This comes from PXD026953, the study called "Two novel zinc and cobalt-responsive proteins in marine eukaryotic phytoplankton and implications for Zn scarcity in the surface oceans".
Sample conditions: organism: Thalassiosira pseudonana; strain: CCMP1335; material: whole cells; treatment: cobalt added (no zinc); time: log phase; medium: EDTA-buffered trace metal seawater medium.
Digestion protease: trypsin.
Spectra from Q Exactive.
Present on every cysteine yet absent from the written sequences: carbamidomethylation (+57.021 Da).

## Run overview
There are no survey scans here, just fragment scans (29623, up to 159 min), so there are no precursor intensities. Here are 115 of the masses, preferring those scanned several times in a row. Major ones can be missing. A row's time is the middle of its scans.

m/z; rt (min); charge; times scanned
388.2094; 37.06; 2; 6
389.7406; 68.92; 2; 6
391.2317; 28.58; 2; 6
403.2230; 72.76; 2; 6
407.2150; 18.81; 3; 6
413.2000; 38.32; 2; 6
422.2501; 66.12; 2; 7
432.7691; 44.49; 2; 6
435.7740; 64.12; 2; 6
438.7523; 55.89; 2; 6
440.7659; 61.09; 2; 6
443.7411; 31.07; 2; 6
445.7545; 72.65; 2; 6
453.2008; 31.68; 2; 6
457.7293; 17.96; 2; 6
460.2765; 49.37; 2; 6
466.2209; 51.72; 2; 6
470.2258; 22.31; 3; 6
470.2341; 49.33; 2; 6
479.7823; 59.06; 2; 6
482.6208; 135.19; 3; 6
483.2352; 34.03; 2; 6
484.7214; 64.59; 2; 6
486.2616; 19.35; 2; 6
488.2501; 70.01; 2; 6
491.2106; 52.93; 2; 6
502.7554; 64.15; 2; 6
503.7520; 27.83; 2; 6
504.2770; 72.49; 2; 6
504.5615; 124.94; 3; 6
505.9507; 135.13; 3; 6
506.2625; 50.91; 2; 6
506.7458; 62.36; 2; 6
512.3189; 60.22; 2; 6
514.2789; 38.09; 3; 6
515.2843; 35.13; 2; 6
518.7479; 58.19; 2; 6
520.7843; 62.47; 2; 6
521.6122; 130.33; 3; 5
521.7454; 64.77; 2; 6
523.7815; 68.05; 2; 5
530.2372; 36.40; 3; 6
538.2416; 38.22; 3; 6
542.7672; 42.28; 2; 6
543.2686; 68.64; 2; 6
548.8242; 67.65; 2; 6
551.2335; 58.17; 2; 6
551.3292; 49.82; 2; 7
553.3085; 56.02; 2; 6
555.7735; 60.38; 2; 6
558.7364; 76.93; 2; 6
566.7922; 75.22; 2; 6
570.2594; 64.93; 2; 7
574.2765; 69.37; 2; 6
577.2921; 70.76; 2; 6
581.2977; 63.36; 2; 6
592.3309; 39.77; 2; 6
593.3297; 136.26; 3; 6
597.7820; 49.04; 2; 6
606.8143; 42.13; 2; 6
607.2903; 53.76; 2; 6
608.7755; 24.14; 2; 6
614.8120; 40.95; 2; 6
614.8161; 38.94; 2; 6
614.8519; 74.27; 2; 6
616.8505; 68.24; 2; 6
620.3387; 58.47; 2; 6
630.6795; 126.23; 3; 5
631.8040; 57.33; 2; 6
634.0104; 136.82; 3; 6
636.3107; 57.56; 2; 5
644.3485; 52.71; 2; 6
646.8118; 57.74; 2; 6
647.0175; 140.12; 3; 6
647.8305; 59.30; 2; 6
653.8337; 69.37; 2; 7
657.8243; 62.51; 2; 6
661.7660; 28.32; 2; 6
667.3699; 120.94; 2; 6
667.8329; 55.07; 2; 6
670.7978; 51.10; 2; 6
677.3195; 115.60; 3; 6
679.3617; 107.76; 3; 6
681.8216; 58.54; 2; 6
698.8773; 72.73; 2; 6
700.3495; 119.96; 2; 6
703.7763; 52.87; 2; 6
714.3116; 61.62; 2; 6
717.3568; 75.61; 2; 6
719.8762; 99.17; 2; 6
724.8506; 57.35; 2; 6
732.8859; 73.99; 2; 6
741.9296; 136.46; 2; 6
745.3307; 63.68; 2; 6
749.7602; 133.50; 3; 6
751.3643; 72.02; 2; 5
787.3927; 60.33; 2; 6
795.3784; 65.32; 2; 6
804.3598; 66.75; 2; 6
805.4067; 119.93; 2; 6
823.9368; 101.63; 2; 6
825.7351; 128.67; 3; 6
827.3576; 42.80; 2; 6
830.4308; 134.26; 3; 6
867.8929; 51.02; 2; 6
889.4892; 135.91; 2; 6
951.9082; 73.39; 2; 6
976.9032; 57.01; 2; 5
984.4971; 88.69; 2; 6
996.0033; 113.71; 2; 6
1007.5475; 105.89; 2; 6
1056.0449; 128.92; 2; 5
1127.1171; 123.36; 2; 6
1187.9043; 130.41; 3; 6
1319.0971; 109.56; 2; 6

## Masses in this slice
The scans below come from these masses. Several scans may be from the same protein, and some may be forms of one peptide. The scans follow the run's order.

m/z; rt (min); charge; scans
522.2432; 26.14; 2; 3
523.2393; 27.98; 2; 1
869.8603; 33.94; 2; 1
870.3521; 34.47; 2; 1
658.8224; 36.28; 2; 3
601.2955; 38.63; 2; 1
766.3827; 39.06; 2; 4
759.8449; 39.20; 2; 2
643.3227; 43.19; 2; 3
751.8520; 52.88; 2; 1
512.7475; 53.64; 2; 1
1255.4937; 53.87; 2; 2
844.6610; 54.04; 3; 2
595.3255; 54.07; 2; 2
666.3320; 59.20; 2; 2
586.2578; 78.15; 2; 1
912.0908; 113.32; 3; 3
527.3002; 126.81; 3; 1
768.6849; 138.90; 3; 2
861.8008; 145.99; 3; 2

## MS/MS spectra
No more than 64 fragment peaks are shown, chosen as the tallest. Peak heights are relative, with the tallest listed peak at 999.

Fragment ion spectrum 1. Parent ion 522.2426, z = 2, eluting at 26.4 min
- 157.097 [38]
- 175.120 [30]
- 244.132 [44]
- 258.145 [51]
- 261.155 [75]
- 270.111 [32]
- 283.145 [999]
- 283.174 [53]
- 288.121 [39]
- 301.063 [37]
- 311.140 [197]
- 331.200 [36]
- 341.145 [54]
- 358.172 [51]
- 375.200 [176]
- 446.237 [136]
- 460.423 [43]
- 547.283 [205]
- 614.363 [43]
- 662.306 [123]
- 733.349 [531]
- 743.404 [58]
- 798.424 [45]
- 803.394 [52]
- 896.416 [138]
Best candidate: FYADTANNK
Confidence: confident
Peak annotations:
244.132 → y2-NH3
261.155 → y2
270.111 → internal-ADT-H2O
283.145 → a2
288.121 → internal-ADT
311.140 → b2
358.172 → y3-NH3
375.200 → y3
446.237 → y4
547.283 → y5
662.306 → y6
733.349 → y7
896.416 → y8

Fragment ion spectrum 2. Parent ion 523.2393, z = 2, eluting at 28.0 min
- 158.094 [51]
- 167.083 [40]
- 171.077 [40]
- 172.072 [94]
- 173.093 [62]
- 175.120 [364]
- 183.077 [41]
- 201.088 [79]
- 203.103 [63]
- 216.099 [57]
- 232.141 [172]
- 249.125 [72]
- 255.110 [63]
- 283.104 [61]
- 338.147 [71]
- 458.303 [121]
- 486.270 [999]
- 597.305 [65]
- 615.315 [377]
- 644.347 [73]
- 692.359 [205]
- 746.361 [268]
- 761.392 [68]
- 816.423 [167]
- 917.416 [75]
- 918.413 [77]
Best candidate: GAGNMEPVDR
Confidence: confident
Peak annotations:
158.094 → a3
172.072 → internal-GN
175.120 → y1
283.104 → b4-NH3
486.270 → y4
597.305 → y5-H2O
615.315 → y5
746.361 → y6
917.416 → y8
918.413 → y8 isotope

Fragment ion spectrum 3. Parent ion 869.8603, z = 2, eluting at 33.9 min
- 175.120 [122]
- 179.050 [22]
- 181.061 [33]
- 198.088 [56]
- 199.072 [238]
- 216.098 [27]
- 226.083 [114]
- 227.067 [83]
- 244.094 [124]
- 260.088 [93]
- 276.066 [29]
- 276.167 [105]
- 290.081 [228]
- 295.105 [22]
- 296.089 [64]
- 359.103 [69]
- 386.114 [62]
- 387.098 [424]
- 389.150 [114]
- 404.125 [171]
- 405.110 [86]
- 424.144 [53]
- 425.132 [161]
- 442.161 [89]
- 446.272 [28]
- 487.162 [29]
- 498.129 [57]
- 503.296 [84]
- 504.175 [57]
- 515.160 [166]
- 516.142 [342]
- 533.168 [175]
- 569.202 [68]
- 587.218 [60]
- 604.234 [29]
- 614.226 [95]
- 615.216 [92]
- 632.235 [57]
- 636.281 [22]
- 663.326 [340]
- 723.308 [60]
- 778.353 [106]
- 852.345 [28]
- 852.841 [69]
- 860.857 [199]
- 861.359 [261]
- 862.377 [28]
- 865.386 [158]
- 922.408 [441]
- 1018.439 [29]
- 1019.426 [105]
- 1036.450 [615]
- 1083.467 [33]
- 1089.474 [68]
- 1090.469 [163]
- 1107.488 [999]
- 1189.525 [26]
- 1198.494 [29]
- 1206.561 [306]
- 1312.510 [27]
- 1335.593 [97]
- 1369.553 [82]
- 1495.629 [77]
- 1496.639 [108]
Best candidate: QDCEVANGSDCGGITR
Confidence: confident
Peak annotations:
175.120 → y1
216.098 → a2
226.083 → b2-H2O
227.067 → b2-NH3
244.094 → b2
260.088 → internal-GSD
276.066 → internal-DC
276.167 → y2
290.081 → internal-CE
386.114 → b3-H2O
387.098 → b3-NH3
389.150 → internal-CEV
404.125 → b3
405.110 → internal-DCE
446.272 → y4
503.296 → y5
504.175 → internal-DCEV
515.160 → b4-H2O
516.142 → b4-NH3
533.168 → b4
614.226 → b5-H2O
615.216 → b5-NH3
632.235 → b5
663.326 → y6
778.353 → y7
860.857 → precursor-H2O²⁺
861.359 → precursor-H2O²⁺ isotope
865.386 → y8
922.408 → y9
1018.439 → y10-H2O
1019.426 → y10-NH3
1036.450 → y10
1089.474 → y11-H2O
1090.469 → y11-NH3
1107.488 → y11
1189.525 → y12-NH3
1206.561 → y12
1335.593 → y13
1495.629 → y14
1496.639 → y14 isotope

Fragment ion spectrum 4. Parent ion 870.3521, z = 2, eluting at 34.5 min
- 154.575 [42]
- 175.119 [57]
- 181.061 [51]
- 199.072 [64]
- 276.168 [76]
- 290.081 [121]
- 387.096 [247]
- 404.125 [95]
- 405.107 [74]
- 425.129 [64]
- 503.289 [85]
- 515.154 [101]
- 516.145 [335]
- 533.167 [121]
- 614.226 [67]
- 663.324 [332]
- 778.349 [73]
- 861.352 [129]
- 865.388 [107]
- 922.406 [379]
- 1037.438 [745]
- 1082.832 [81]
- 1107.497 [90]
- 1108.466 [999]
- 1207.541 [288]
Best candidate: QDCEVADGSDCGGITR
Confidence: confident
Peak annotations:
175.119 → y1
276.168 → y2
290.081 → internal-CE
387.096 → b3-NH3
404.125 → b3
405.107 → internal-DCE
503.289 → y5
515.154 → b4-H2O
516.145 → b4-NH3
533.167 → b4
614.226 → b5-H2O
663.324 → y6
778.349 → y7
861.352 → precursor-H2O²⁺
865.388 → y8
922.406 → y9
1037.438 → y10
1108.466 → y11
1207.541 → y12

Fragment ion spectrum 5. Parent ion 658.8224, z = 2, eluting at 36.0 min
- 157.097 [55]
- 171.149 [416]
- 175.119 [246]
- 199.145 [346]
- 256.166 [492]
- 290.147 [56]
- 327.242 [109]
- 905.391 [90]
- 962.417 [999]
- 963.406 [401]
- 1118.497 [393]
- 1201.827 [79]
Best candidate: VVGVGGGGCNAVDR
Confidence: probable
Peak annotations:
157.097 → internal-VG
171.149 → a2
175.119 → y1
199.145 → b2
256.166 → b3
290.147 → y2
905.391 → y9
962.417 → y10
1118.497 → y12

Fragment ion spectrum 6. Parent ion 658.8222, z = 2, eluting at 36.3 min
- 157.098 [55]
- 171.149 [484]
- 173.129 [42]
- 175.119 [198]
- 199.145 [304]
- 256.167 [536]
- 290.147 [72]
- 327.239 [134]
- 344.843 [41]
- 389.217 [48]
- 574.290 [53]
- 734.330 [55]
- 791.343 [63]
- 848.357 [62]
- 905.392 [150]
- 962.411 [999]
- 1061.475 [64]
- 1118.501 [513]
Same precursor as scan 5 and at about the same time. Recurring here: that scan's b2, b3, y1, y2, y9, y10 and y12.
Best candidate: VVGVGGGGCNAVDR
Confidence: confident
Peak annotations:
157.098 → internal-VG
171.149 → a2
175.119 → y1
199.145 → b2
256.167 → b3
290.147 → y2
389.217 → y3
574.290 → y5
734.330 → y6
791.343 → y7
848.357 → y8
905.392 → y9
962.411 → y10
1061.475 → y11
1118.501 → y12

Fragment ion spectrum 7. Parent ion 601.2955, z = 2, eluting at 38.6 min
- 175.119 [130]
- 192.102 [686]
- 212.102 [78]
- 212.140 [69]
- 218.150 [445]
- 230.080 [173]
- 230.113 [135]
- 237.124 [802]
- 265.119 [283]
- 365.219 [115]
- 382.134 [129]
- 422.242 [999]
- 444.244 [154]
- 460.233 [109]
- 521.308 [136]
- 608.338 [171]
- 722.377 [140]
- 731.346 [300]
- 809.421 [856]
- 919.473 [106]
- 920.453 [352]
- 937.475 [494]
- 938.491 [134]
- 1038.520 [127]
Best candidate: YTQSNSVGFAK
Confidence: confident
Peak annotations:
212.102 → internal-TQ-H2O
218.150 → y2
230.113 → internal-TQ
237.124 → a2
265.119 → b2
365.219 → y3
422.242 → y4
460.233 → y9-H2O²⁺
521.308 → y5
608.338 → y6
722.377 → y7
809.421 → y8
919.473 → y9-H2O
920.453 → y9-NH3
937.475 → y9
1038.520 → y10

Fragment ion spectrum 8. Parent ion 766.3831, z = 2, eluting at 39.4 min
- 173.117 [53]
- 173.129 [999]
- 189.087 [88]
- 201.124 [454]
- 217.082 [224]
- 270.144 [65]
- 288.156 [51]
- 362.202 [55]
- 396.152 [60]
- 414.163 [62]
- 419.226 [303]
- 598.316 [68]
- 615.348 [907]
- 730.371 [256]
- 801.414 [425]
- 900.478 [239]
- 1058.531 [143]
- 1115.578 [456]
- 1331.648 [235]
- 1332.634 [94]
Best candidate: TVSEGGTVADPVGTNK
Confidence: confident
Peak annotations:
173.129 → a2
189.087 → internal-SE-CO
201.124 → b2
217.082 → internal-SE
270.144 → b3-H2O
288.156 → b3
362.202 → y3
419.226 → y4
598.316 → y6-NH3
615.348 → y6
730.371 → y7
801.414 → y8
900.478 → y9
1058.531 → y11
1115.578 → y12
1331.648 → y14

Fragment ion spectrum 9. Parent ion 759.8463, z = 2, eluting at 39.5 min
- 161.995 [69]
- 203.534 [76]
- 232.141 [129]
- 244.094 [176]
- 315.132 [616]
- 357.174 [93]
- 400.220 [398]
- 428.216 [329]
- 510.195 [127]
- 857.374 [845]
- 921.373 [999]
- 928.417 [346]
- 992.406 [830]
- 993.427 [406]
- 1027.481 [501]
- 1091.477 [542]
Best candidate: AGADIVAPSDM(ox)QDGR
Confidence: probable
Peak annotations:
232.141 → y2
244.094 → internal-QD
315.132 → b4
400.220 → a5
428.216 → b5
857.374 → y8-CH4SO
921.373 → y8
928.417 → y9-CH4SO
992.406 → y9
1027.481 → y10-CH4SO
1091.477 → y10

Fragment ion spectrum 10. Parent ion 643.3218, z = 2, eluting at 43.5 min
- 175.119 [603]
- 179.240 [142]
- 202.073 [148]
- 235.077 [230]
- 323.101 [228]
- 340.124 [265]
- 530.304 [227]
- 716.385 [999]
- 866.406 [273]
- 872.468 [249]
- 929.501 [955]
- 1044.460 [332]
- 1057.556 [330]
Best candidate: NNQGGVWVQQR
Confidence: confident
Peak annotations:
175.119 → y1
340.124 → b3-NH3
530.304 → y4
716.385 → y5
872.468 → y7
929.501 → y8
1057.556 → y9

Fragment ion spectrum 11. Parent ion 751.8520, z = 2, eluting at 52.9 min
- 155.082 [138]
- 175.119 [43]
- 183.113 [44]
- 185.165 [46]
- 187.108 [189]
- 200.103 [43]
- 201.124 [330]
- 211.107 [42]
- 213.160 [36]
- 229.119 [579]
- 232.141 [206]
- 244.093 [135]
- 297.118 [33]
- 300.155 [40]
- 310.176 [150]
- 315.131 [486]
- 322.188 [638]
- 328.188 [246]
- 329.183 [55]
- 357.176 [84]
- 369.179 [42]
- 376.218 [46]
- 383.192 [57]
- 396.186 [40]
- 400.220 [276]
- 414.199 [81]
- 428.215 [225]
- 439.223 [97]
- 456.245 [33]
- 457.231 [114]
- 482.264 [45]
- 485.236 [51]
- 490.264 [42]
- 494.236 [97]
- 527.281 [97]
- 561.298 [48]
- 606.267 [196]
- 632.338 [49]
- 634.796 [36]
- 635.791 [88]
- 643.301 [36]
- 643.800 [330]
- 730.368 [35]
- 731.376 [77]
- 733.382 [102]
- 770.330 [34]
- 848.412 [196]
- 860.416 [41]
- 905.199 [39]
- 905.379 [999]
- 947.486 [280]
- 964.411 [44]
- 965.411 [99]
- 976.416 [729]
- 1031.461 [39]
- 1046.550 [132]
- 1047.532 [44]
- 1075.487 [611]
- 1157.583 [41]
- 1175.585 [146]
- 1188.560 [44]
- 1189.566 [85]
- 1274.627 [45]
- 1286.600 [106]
Against scan 9, this peptide measures about 15.99 Da lighter. Shared peaks include scan 9's b4, b5 and y2. Moved by the same mass: that scan's y8 to 905.379, y9 to 976.416, y10 to 1075.487.
Best candidate: AGADIVAPSDMQDGR
Confidence: confident
Peak annotations:
175.119 → y1
185.165 → internal-IV-CO
200.103 → b3
213.160 → internal-IV
232.141 → y2
244.093 → internal-QD
297.118 → b4-H2O
300.155 → internal-ADI
315.131 → b4
357.176 → internal-GADI
400.220 → a5
428.215 → b5
527.281 → b6
606.267 → y5
643.301 → y12-H2O²⁺
905.379 → y8
976.416 → y9
1075.487 → y10
1188.560 → y11
Probable second peptide in the scan: EVVEVVDTAANTQK [z=2] - b2 229.119, b3 328.188, y3 376.218, b4 457.231, y4 490.264, y5 561.298, y6 632.338, y7 733.382, y8 848.412, y9 947.486, y10 1046.550, y11 1175.585

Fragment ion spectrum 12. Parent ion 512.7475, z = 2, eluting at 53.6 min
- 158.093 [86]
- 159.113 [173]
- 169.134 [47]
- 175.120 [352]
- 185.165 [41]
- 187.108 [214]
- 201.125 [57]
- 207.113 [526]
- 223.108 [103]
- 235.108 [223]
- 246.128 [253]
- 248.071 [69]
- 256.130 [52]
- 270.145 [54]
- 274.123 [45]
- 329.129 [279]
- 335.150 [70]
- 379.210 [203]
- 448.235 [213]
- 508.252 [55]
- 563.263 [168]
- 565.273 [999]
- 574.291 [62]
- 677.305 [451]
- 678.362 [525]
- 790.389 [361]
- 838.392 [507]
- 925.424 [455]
Best candidate: VSCLGEGFR
Confidence: confident
Peak annotations:
158.093 → y1-NH3
159.113 → a2
175.120 → y1
187.108 → b2
246.128 → internal-CL-CO
248.071 → internal-SC
274.123 → internal-CL
329.129 → b3-H2O
379.210 → y3
508.252 → y4
565.273 → y5
678.362 → y6
838.392 → y7
925.424 → y8

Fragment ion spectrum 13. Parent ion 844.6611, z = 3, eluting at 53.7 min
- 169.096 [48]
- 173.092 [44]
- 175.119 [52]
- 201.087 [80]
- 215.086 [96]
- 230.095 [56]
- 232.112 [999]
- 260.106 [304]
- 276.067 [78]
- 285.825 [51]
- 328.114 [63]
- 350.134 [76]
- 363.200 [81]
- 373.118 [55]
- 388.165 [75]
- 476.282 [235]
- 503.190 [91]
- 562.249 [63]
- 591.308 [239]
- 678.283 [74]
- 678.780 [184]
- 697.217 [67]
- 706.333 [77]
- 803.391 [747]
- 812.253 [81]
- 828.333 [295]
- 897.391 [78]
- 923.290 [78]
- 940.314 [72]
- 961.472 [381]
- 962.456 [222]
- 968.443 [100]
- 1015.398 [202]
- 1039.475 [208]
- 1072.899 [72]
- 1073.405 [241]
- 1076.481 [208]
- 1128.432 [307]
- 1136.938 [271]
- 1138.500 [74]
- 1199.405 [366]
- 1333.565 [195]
Best candidate: CVQDCDVAGGDPCDGTPDDLSTR, carrying a sodium ion in place of a proton (+21.982 Da) at an undetermined site
Confidence: probable
Peak annotations:
175.119 → y1
232.112 → a2
260.106 → b2
276.067 → internal-DC
328.114 → internal-PDD
363.200 → y3
373.118 → internal-PCD
388.165 → b3
476.282 → y4
503.190 → b4
591.308 → y5
706.333 → y6
803.391 → y7
828.333 → y16²⁺
1015.398 → y19²⁺
1072.899 → y20²⁺
1076.481 → y10
1128.432 → y21-NH3²⁺
1136.938 → y21²⁺
1199.405 → b11
1333.565 → y12

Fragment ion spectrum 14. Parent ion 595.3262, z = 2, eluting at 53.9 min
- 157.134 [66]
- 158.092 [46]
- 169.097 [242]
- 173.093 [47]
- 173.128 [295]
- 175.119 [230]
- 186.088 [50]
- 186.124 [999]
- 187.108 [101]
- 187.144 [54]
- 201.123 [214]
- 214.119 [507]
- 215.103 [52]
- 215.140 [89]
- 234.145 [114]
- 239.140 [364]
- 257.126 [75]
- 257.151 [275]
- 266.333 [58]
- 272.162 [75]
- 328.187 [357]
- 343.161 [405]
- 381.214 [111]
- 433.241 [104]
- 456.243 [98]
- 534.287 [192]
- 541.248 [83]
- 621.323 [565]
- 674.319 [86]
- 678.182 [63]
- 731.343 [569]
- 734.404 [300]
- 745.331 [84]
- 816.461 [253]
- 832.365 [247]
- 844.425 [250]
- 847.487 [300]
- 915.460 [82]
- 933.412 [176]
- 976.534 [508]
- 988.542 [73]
Best candidate: NVELLSTGGTAK
Confidence: confident
Peak annotations:
173.093 → internal-TA
186.124 → a2
201.123 → y2-NH3
214.119 → b2
343.161 → b3
433.241 → y5
456.243 → b4
534.287 → y6
621.323 → y7
734.404 → y8
847.487 → y9
976.534 → y10

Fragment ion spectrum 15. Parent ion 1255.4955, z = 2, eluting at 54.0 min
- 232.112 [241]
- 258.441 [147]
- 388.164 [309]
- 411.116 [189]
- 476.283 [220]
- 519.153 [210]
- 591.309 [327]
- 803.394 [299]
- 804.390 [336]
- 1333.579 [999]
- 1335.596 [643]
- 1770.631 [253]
Relative to scan 13, the neutral mass is about 21.99 Da lighter. Recurring here: scan 13's b3, y4, y5, y7 and y12.
Best candidate: CVQDCDVAGGDPCDGTPDDLSTR
Confidence: possible
Peak annotations:
232.112 → a2
388.164 → b3
476.283 → y4
519.153 → internal-QDCD
591.309 → y5
803.394 → y7
1333.579 → y12

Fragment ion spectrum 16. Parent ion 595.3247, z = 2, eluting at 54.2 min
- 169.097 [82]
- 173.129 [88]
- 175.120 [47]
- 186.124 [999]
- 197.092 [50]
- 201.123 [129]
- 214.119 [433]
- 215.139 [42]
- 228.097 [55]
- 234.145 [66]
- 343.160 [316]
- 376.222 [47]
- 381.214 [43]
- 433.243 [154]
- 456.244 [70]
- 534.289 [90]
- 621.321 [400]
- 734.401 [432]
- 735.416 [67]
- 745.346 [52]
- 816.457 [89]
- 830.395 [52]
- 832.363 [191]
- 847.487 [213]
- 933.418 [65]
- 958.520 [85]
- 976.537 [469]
The same precursor as scan 14 and at about the same time. The peaks in common include that scan's b3, b4, y5, y6, y7, y8, y9 and y10.
Best candidate: NVELLSTGGTAK
Confidence: confident
Peak annotations:
186.124 → a2
197.092 → b2-NH3
201.123 → y2-NH3
214.119 → b2
343.160 → b3
376.222 → y4
433.243 → y5
456.244 → b4
534.289 → y6
621.321 → y7
734.401 → y8
847.487 → y9
958.520 → y10-H2O
976.537 → y10

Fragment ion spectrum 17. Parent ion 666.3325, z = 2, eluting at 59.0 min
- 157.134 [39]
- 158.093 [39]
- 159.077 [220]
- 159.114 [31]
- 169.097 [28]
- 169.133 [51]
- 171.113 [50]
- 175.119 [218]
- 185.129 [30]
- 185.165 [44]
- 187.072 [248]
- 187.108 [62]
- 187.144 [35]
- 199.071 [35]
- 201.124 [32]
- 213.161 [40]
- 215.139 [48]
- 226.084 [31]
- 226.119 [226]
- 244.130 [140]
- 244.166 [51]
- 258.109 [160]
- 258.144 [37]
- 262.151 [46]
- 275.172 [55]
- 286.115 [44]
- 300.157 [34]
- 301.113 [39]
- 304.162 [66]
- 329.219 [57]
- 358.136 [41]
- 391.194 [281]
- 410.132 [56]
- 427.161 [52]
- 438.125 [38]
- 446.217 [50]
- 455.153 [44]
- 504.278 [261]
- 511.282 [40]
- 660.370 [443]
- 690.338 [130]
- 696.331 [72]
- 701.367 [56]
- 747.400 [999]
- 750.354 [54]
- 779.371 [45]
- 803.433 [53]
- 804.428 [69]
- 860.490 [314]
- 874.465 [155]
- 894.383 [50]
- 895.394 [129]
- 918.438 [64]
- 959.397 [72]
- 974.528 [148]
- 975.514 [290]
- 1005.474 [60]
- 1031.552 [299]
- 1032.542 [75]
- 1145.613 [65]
Best candidate: DANGNLSGVISER
Confidence: confident
Peak annotations:
158.093 → y1-NH3
159.077 → a2
175.119 → y1
185.165 → internal-VI-CO
187.072 → b2
201.124 → internal-LS
213.161 → internal-VI
258.144 → internal-LSG
286.115 → internal-NGN
301.113 → b3
304.162 → y2
358.136 → b4
391.194 → y3
455.153 → b5-NH3
504.278 → y4
660.370 → y6
747.400 → y7
860.490 → y8
974.528 → y9
1031.552 → y10
Probable second peptide in the scan: VSGLTALNTAEQK [z=2] - b2 187.108, b3 244.130, y2 275.172, y6 690.338, y8 874.465, y9 975.514, y11 1145.613

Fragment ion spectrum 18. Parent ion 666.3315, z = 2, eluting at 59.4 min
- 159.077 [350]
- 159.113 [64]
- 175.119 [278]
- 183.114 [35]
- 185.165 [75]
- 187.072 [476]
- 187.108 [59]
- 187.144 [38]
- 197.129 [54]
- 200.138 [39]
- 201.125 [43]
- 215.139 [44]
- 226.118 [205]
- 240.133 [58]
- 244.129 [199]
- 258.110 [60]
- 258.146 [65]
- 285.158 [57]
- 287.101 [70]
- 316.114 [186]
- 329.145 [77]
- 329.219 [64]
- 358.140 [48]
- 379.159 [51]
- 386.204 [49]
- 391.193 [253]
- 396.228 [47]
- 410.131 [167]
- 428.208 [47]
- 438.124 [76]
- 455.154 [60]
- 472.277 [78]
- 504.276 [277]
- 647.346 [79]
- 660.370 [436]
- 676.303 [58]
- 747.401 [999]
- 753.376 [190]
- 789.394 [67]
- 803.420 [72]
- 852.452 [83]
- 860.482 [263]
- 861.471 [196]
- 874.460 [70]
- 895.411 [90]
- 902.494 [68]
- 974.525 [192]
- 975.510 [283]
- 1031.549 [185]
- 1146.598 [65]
The same precursor as scan 17 and at about the same time. The peaks in common include that scan's y1, y3, y4, y6, y7, y8, y9 and y10.
Best candidate: DANGNLSGVISER
Confidence: confident
Peak annotations:
159.077 → a2
175.119 → y1
183.114 → internal-LS-H2O
187.072 → b2
201.125 → internal-LS
226.118 → internal-SGV-H2O
240.133 → internal-LSG-H2O
244.129 → internal-SGV
258.146 → internal-LSG
285.158 → internal-GNL
358.140 → b4
391.193 → y3
455.154 → b5-NH3
504.276 → y4
660.370 → y6
747.401 → y7
860.482 → y8
974.525 → y9
1031.549 → y10

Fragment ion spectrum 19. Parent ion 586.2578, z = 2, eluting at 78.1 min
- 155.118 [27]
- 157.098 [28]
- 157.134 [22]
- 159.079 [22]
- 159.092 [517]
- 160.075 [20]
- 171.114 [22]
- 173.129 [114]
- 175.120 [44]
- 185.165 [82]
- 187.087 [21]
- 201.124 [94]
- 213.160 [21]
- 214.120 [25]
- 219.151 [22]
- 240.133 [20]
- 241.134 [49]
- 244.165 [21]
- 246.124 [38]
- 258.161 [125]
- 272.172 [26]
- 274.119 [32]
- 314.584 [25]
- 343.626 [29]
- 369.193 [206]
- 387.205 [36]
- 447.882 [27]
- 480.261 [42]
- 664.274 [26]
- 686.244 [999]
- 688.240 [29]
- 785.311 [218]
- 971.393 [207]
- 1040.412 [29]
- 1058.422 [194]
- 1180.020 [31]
Best candidate: LSWVPASECT and a sodium ion in place of a proton (+21.982 Da), position not fixed by the fragments
Confidence: possible
Peak annotations:
159.092 → immonium W
173.129 → a2
201.124 → b2
246.124 → internal-SW-CO
274.119 → internal-SW
369.193 → b3-H2O
387.205 → b3
686.244 → y6
785.311 → y7
971.393 → y8
1040.412 → y9-H2O
1058.422 → y9

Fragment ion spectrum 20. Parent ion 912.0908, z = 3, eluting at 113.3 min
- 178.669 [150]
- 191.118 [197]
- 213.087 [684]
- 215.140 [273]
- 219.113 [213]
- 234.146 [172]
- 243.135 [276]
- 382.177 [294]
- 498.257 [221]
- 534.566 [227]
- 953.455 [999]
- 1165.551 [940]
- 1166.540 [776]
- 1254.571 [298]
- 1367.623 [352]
Best candidate: FAYVDKDLCAAISDPDPSDGVYTSK
Confidence: probable
Peak annotations:
191.118 → a2
213.087 → internal-DP
219.113 → b2
234.146 → y2
382.177 → b3
498.257 → y4
953.455 → y9
1165.551 → y11
1166.540 → b10-NH3
1254.571 → b11
1367.623 → y13

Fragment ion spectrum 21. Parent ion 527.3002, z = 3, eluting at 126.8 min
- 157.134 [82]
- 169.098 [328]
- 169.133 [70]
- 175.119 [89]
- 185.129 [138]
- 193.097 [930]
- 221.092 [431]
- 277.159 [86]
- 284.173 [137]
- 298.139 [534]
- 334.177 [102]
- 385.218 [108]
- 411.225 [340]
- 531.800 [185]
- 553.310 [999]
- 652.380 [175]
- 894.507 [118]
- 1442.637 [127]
Best candidate: GYLALPAEIVPATHK
Confidence: confident
Peak annotations:
157.134 → internal-LA-CO
169.098 → internal-PA
185.129 → internal-LA
193.097 → a2
221.092 → b2
277.159 → y5²⁺
284.173 → y2
298.139 → internal-PAE
334.177 → b3
385.218 → y3
411.225 → internal-LPAE
531.800 → y10²⁺
553.310 → y5
652.380 → y6
894.507 → y8

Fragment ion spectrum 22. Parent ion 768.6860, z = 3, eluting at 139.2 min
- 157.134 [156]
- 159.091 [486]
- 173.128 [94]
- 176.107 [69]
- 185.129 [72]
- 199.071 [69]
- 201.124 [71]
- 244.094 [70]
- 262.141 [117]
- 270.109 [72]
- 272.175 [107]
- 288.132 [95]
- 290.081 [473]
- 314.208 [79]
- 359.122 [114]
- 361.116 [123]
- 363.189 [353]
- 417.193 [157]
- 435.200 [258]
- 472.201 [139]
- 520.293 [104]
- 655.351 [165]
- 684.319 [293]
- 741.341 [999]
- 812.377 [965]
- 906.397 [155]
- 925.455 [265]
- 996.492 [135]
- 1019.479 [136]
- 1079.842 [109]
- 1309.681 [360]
Best candidate: FTWIDQDLCEALAGGTYTDK
Confidence: confident
Peak annotations:
157.134 → internal-AL-CO
159.091 → immonium W
185.129 → internal-AL
244.094 → internal-DQ
262.141 → y2
288.132 → internal-TW
290.081 → internal-CE
361.116 → internal-CEA
363.189 → y3
417.193 → b3-H2O
435.200 → b3
472.201 → internal-IDQD
684.319 → y6
741.341 → y7
812.377 → y8
906.397 → b7
925.455 → y9
996.492 → y10
1019.479 → b8

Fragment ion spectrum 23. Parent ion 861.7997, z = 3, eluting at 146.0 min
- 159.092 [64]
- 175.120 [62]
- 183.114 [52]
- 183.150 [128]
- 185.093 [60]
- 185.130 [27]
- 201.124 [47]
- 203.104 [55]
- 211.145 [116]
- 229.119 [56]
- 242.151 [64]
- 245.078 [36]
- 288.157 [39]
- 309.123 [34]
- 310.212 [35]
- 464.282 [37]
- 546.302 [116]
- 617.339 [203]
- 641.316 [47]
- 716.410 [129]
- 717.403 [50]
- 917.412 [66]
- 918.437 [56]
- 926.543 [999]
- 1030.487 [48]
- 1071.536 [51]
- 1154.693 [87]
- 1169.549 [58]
Best candidate: TTVEDIEELSSLLQVPLVAGTVNR
Confidence: probable
Peak annotations:
175.120 → y1
183.114 → internal-TV-H2O
183.150 → internal-PL-CO
185.093 → b2-H2O
201.124 → internal-TV
203.104 → b2
211.145 → internal-PL
229.119 → internal-VE
242.151 → internal-LQ
245.078 → internal-ED
288.157 → internal-LSS
310.212 → internal-VPL
546.302 → y5
617.339 → y6
641.316 → b6-H2O
716.410 → y7
917.412 → b8
926.543 → y9

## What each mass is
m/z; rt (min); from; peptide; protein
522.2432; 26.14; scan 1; FYADTANNK; Copper induced cell-surface protein (B8CAV0)
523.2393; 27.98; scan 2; GAGNMEPVDR; Delta-aminolevulinic acid dehydratase (B8C2D0)
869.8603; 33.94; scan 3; QDCEVANGSDCGGITR; a variant or close relative of Copper induced cell-surface protein (B8CAV0)
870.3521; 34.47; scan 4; QDCEVADGSDCGGITR; Copper induced cell-surface protein (B8CAV0)
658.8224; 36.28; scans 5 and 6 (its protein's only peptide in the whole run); VVGVGGGGCNAVDR; Plastid division protein FtsZ (B8CB19) (rests on one peptide)
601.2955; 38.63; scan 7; YTQSNSVGFAK; Probable bifunctional purine synthesis protein (B8C300)
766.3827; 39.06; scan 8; TVSEGGTVADPVGTNK; Copper induced cell-surface protein (B8CAV0)
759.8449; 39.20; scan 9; AGADIVAPSDM(ox)QDGR; Delta-aminolevulinic acid dehydratase (B8C2D0)
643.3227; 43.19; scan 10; NNQGGVWVQQR; Delta-aminolevulinic acid dehydratase (B8C2D0)
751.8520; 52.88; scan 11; AGADIVAPSDMQDGR; Delta-aminolevulinic acid dehydratase (B8C2D0)
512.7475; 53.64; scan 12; VSCLGEGFR; Uncharacterized protein (B8BYK1)
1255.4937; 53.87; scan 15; CVQDCDVAGGDPCDGTPDDLSTR (uncertain); Copper induced cell-surface protein (B8CAV0), if the peptide is right
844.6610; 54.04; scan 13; CVQDCDVAGGDPCDGTPDDLSTR plus a sodium ion in place of a proton (+21.982 Da), site not determined; Copper induced cell-surface protein (B8CAV0)
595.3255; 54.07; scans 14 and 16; NVELLSTGGTAK; Probable bifunctional purine synthesis protein (B8C300)
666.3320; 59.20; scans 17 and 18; DANGNLSGVISER; CBS domain-containing protein (B8C208)
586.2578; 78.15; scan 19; LSWVPASECT and a sodium ion in place of a proton (+21.982 Da), position not fixed by the fragments (only a guess); Copper induced cell-surface protein (B8CAV0), if the peptide is right
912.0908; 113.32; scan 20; FAYVDKDLCAAISDPDPSDGVYTSK; Copper induced cell-surface protein (B8CAV0)
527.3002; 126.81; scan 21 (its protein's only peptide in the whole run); GYLALPAEIVPATHK; RS10 (rests on one peptide)
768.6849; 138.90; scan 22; FTWIDQDLCEALAGGTYTDK; Copper induced cell-surface protein (B8CAV0)
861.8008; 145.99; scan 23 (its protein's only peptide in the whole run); TTVEDIEELSSLLQVPLVAGTVNR; eIF6 (rests on one peptide)

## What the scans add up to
- Scans 1, 3, 4, 8, 13, 20 and 22: 7 peptides of Copper induced cell-surface protein (THAPSDRAFT_24571, B8CAV0, Thalassiosira pseudonana) or of its close relatives. Scans 15 and 19 may belong here too.
- Scans 2, 9, 10 and 11: 3 peptides of Delta-aminolevulinic acid dehydratase (THAPSDRAFT_270280, B8C2D0, Thalassiosira pseudonana). These scans cover residues 30-39, 66-76 and 229-243 of its 400 residues.
- Scans 7, 14 and 16: 2 peptides of Probable bifunctional purine synthesis protein (THAPSDRAFT_28330, B8C300, Thalassiosira pseudonana). These scans cover residues 42-53 and 452-462 of its 616 residues.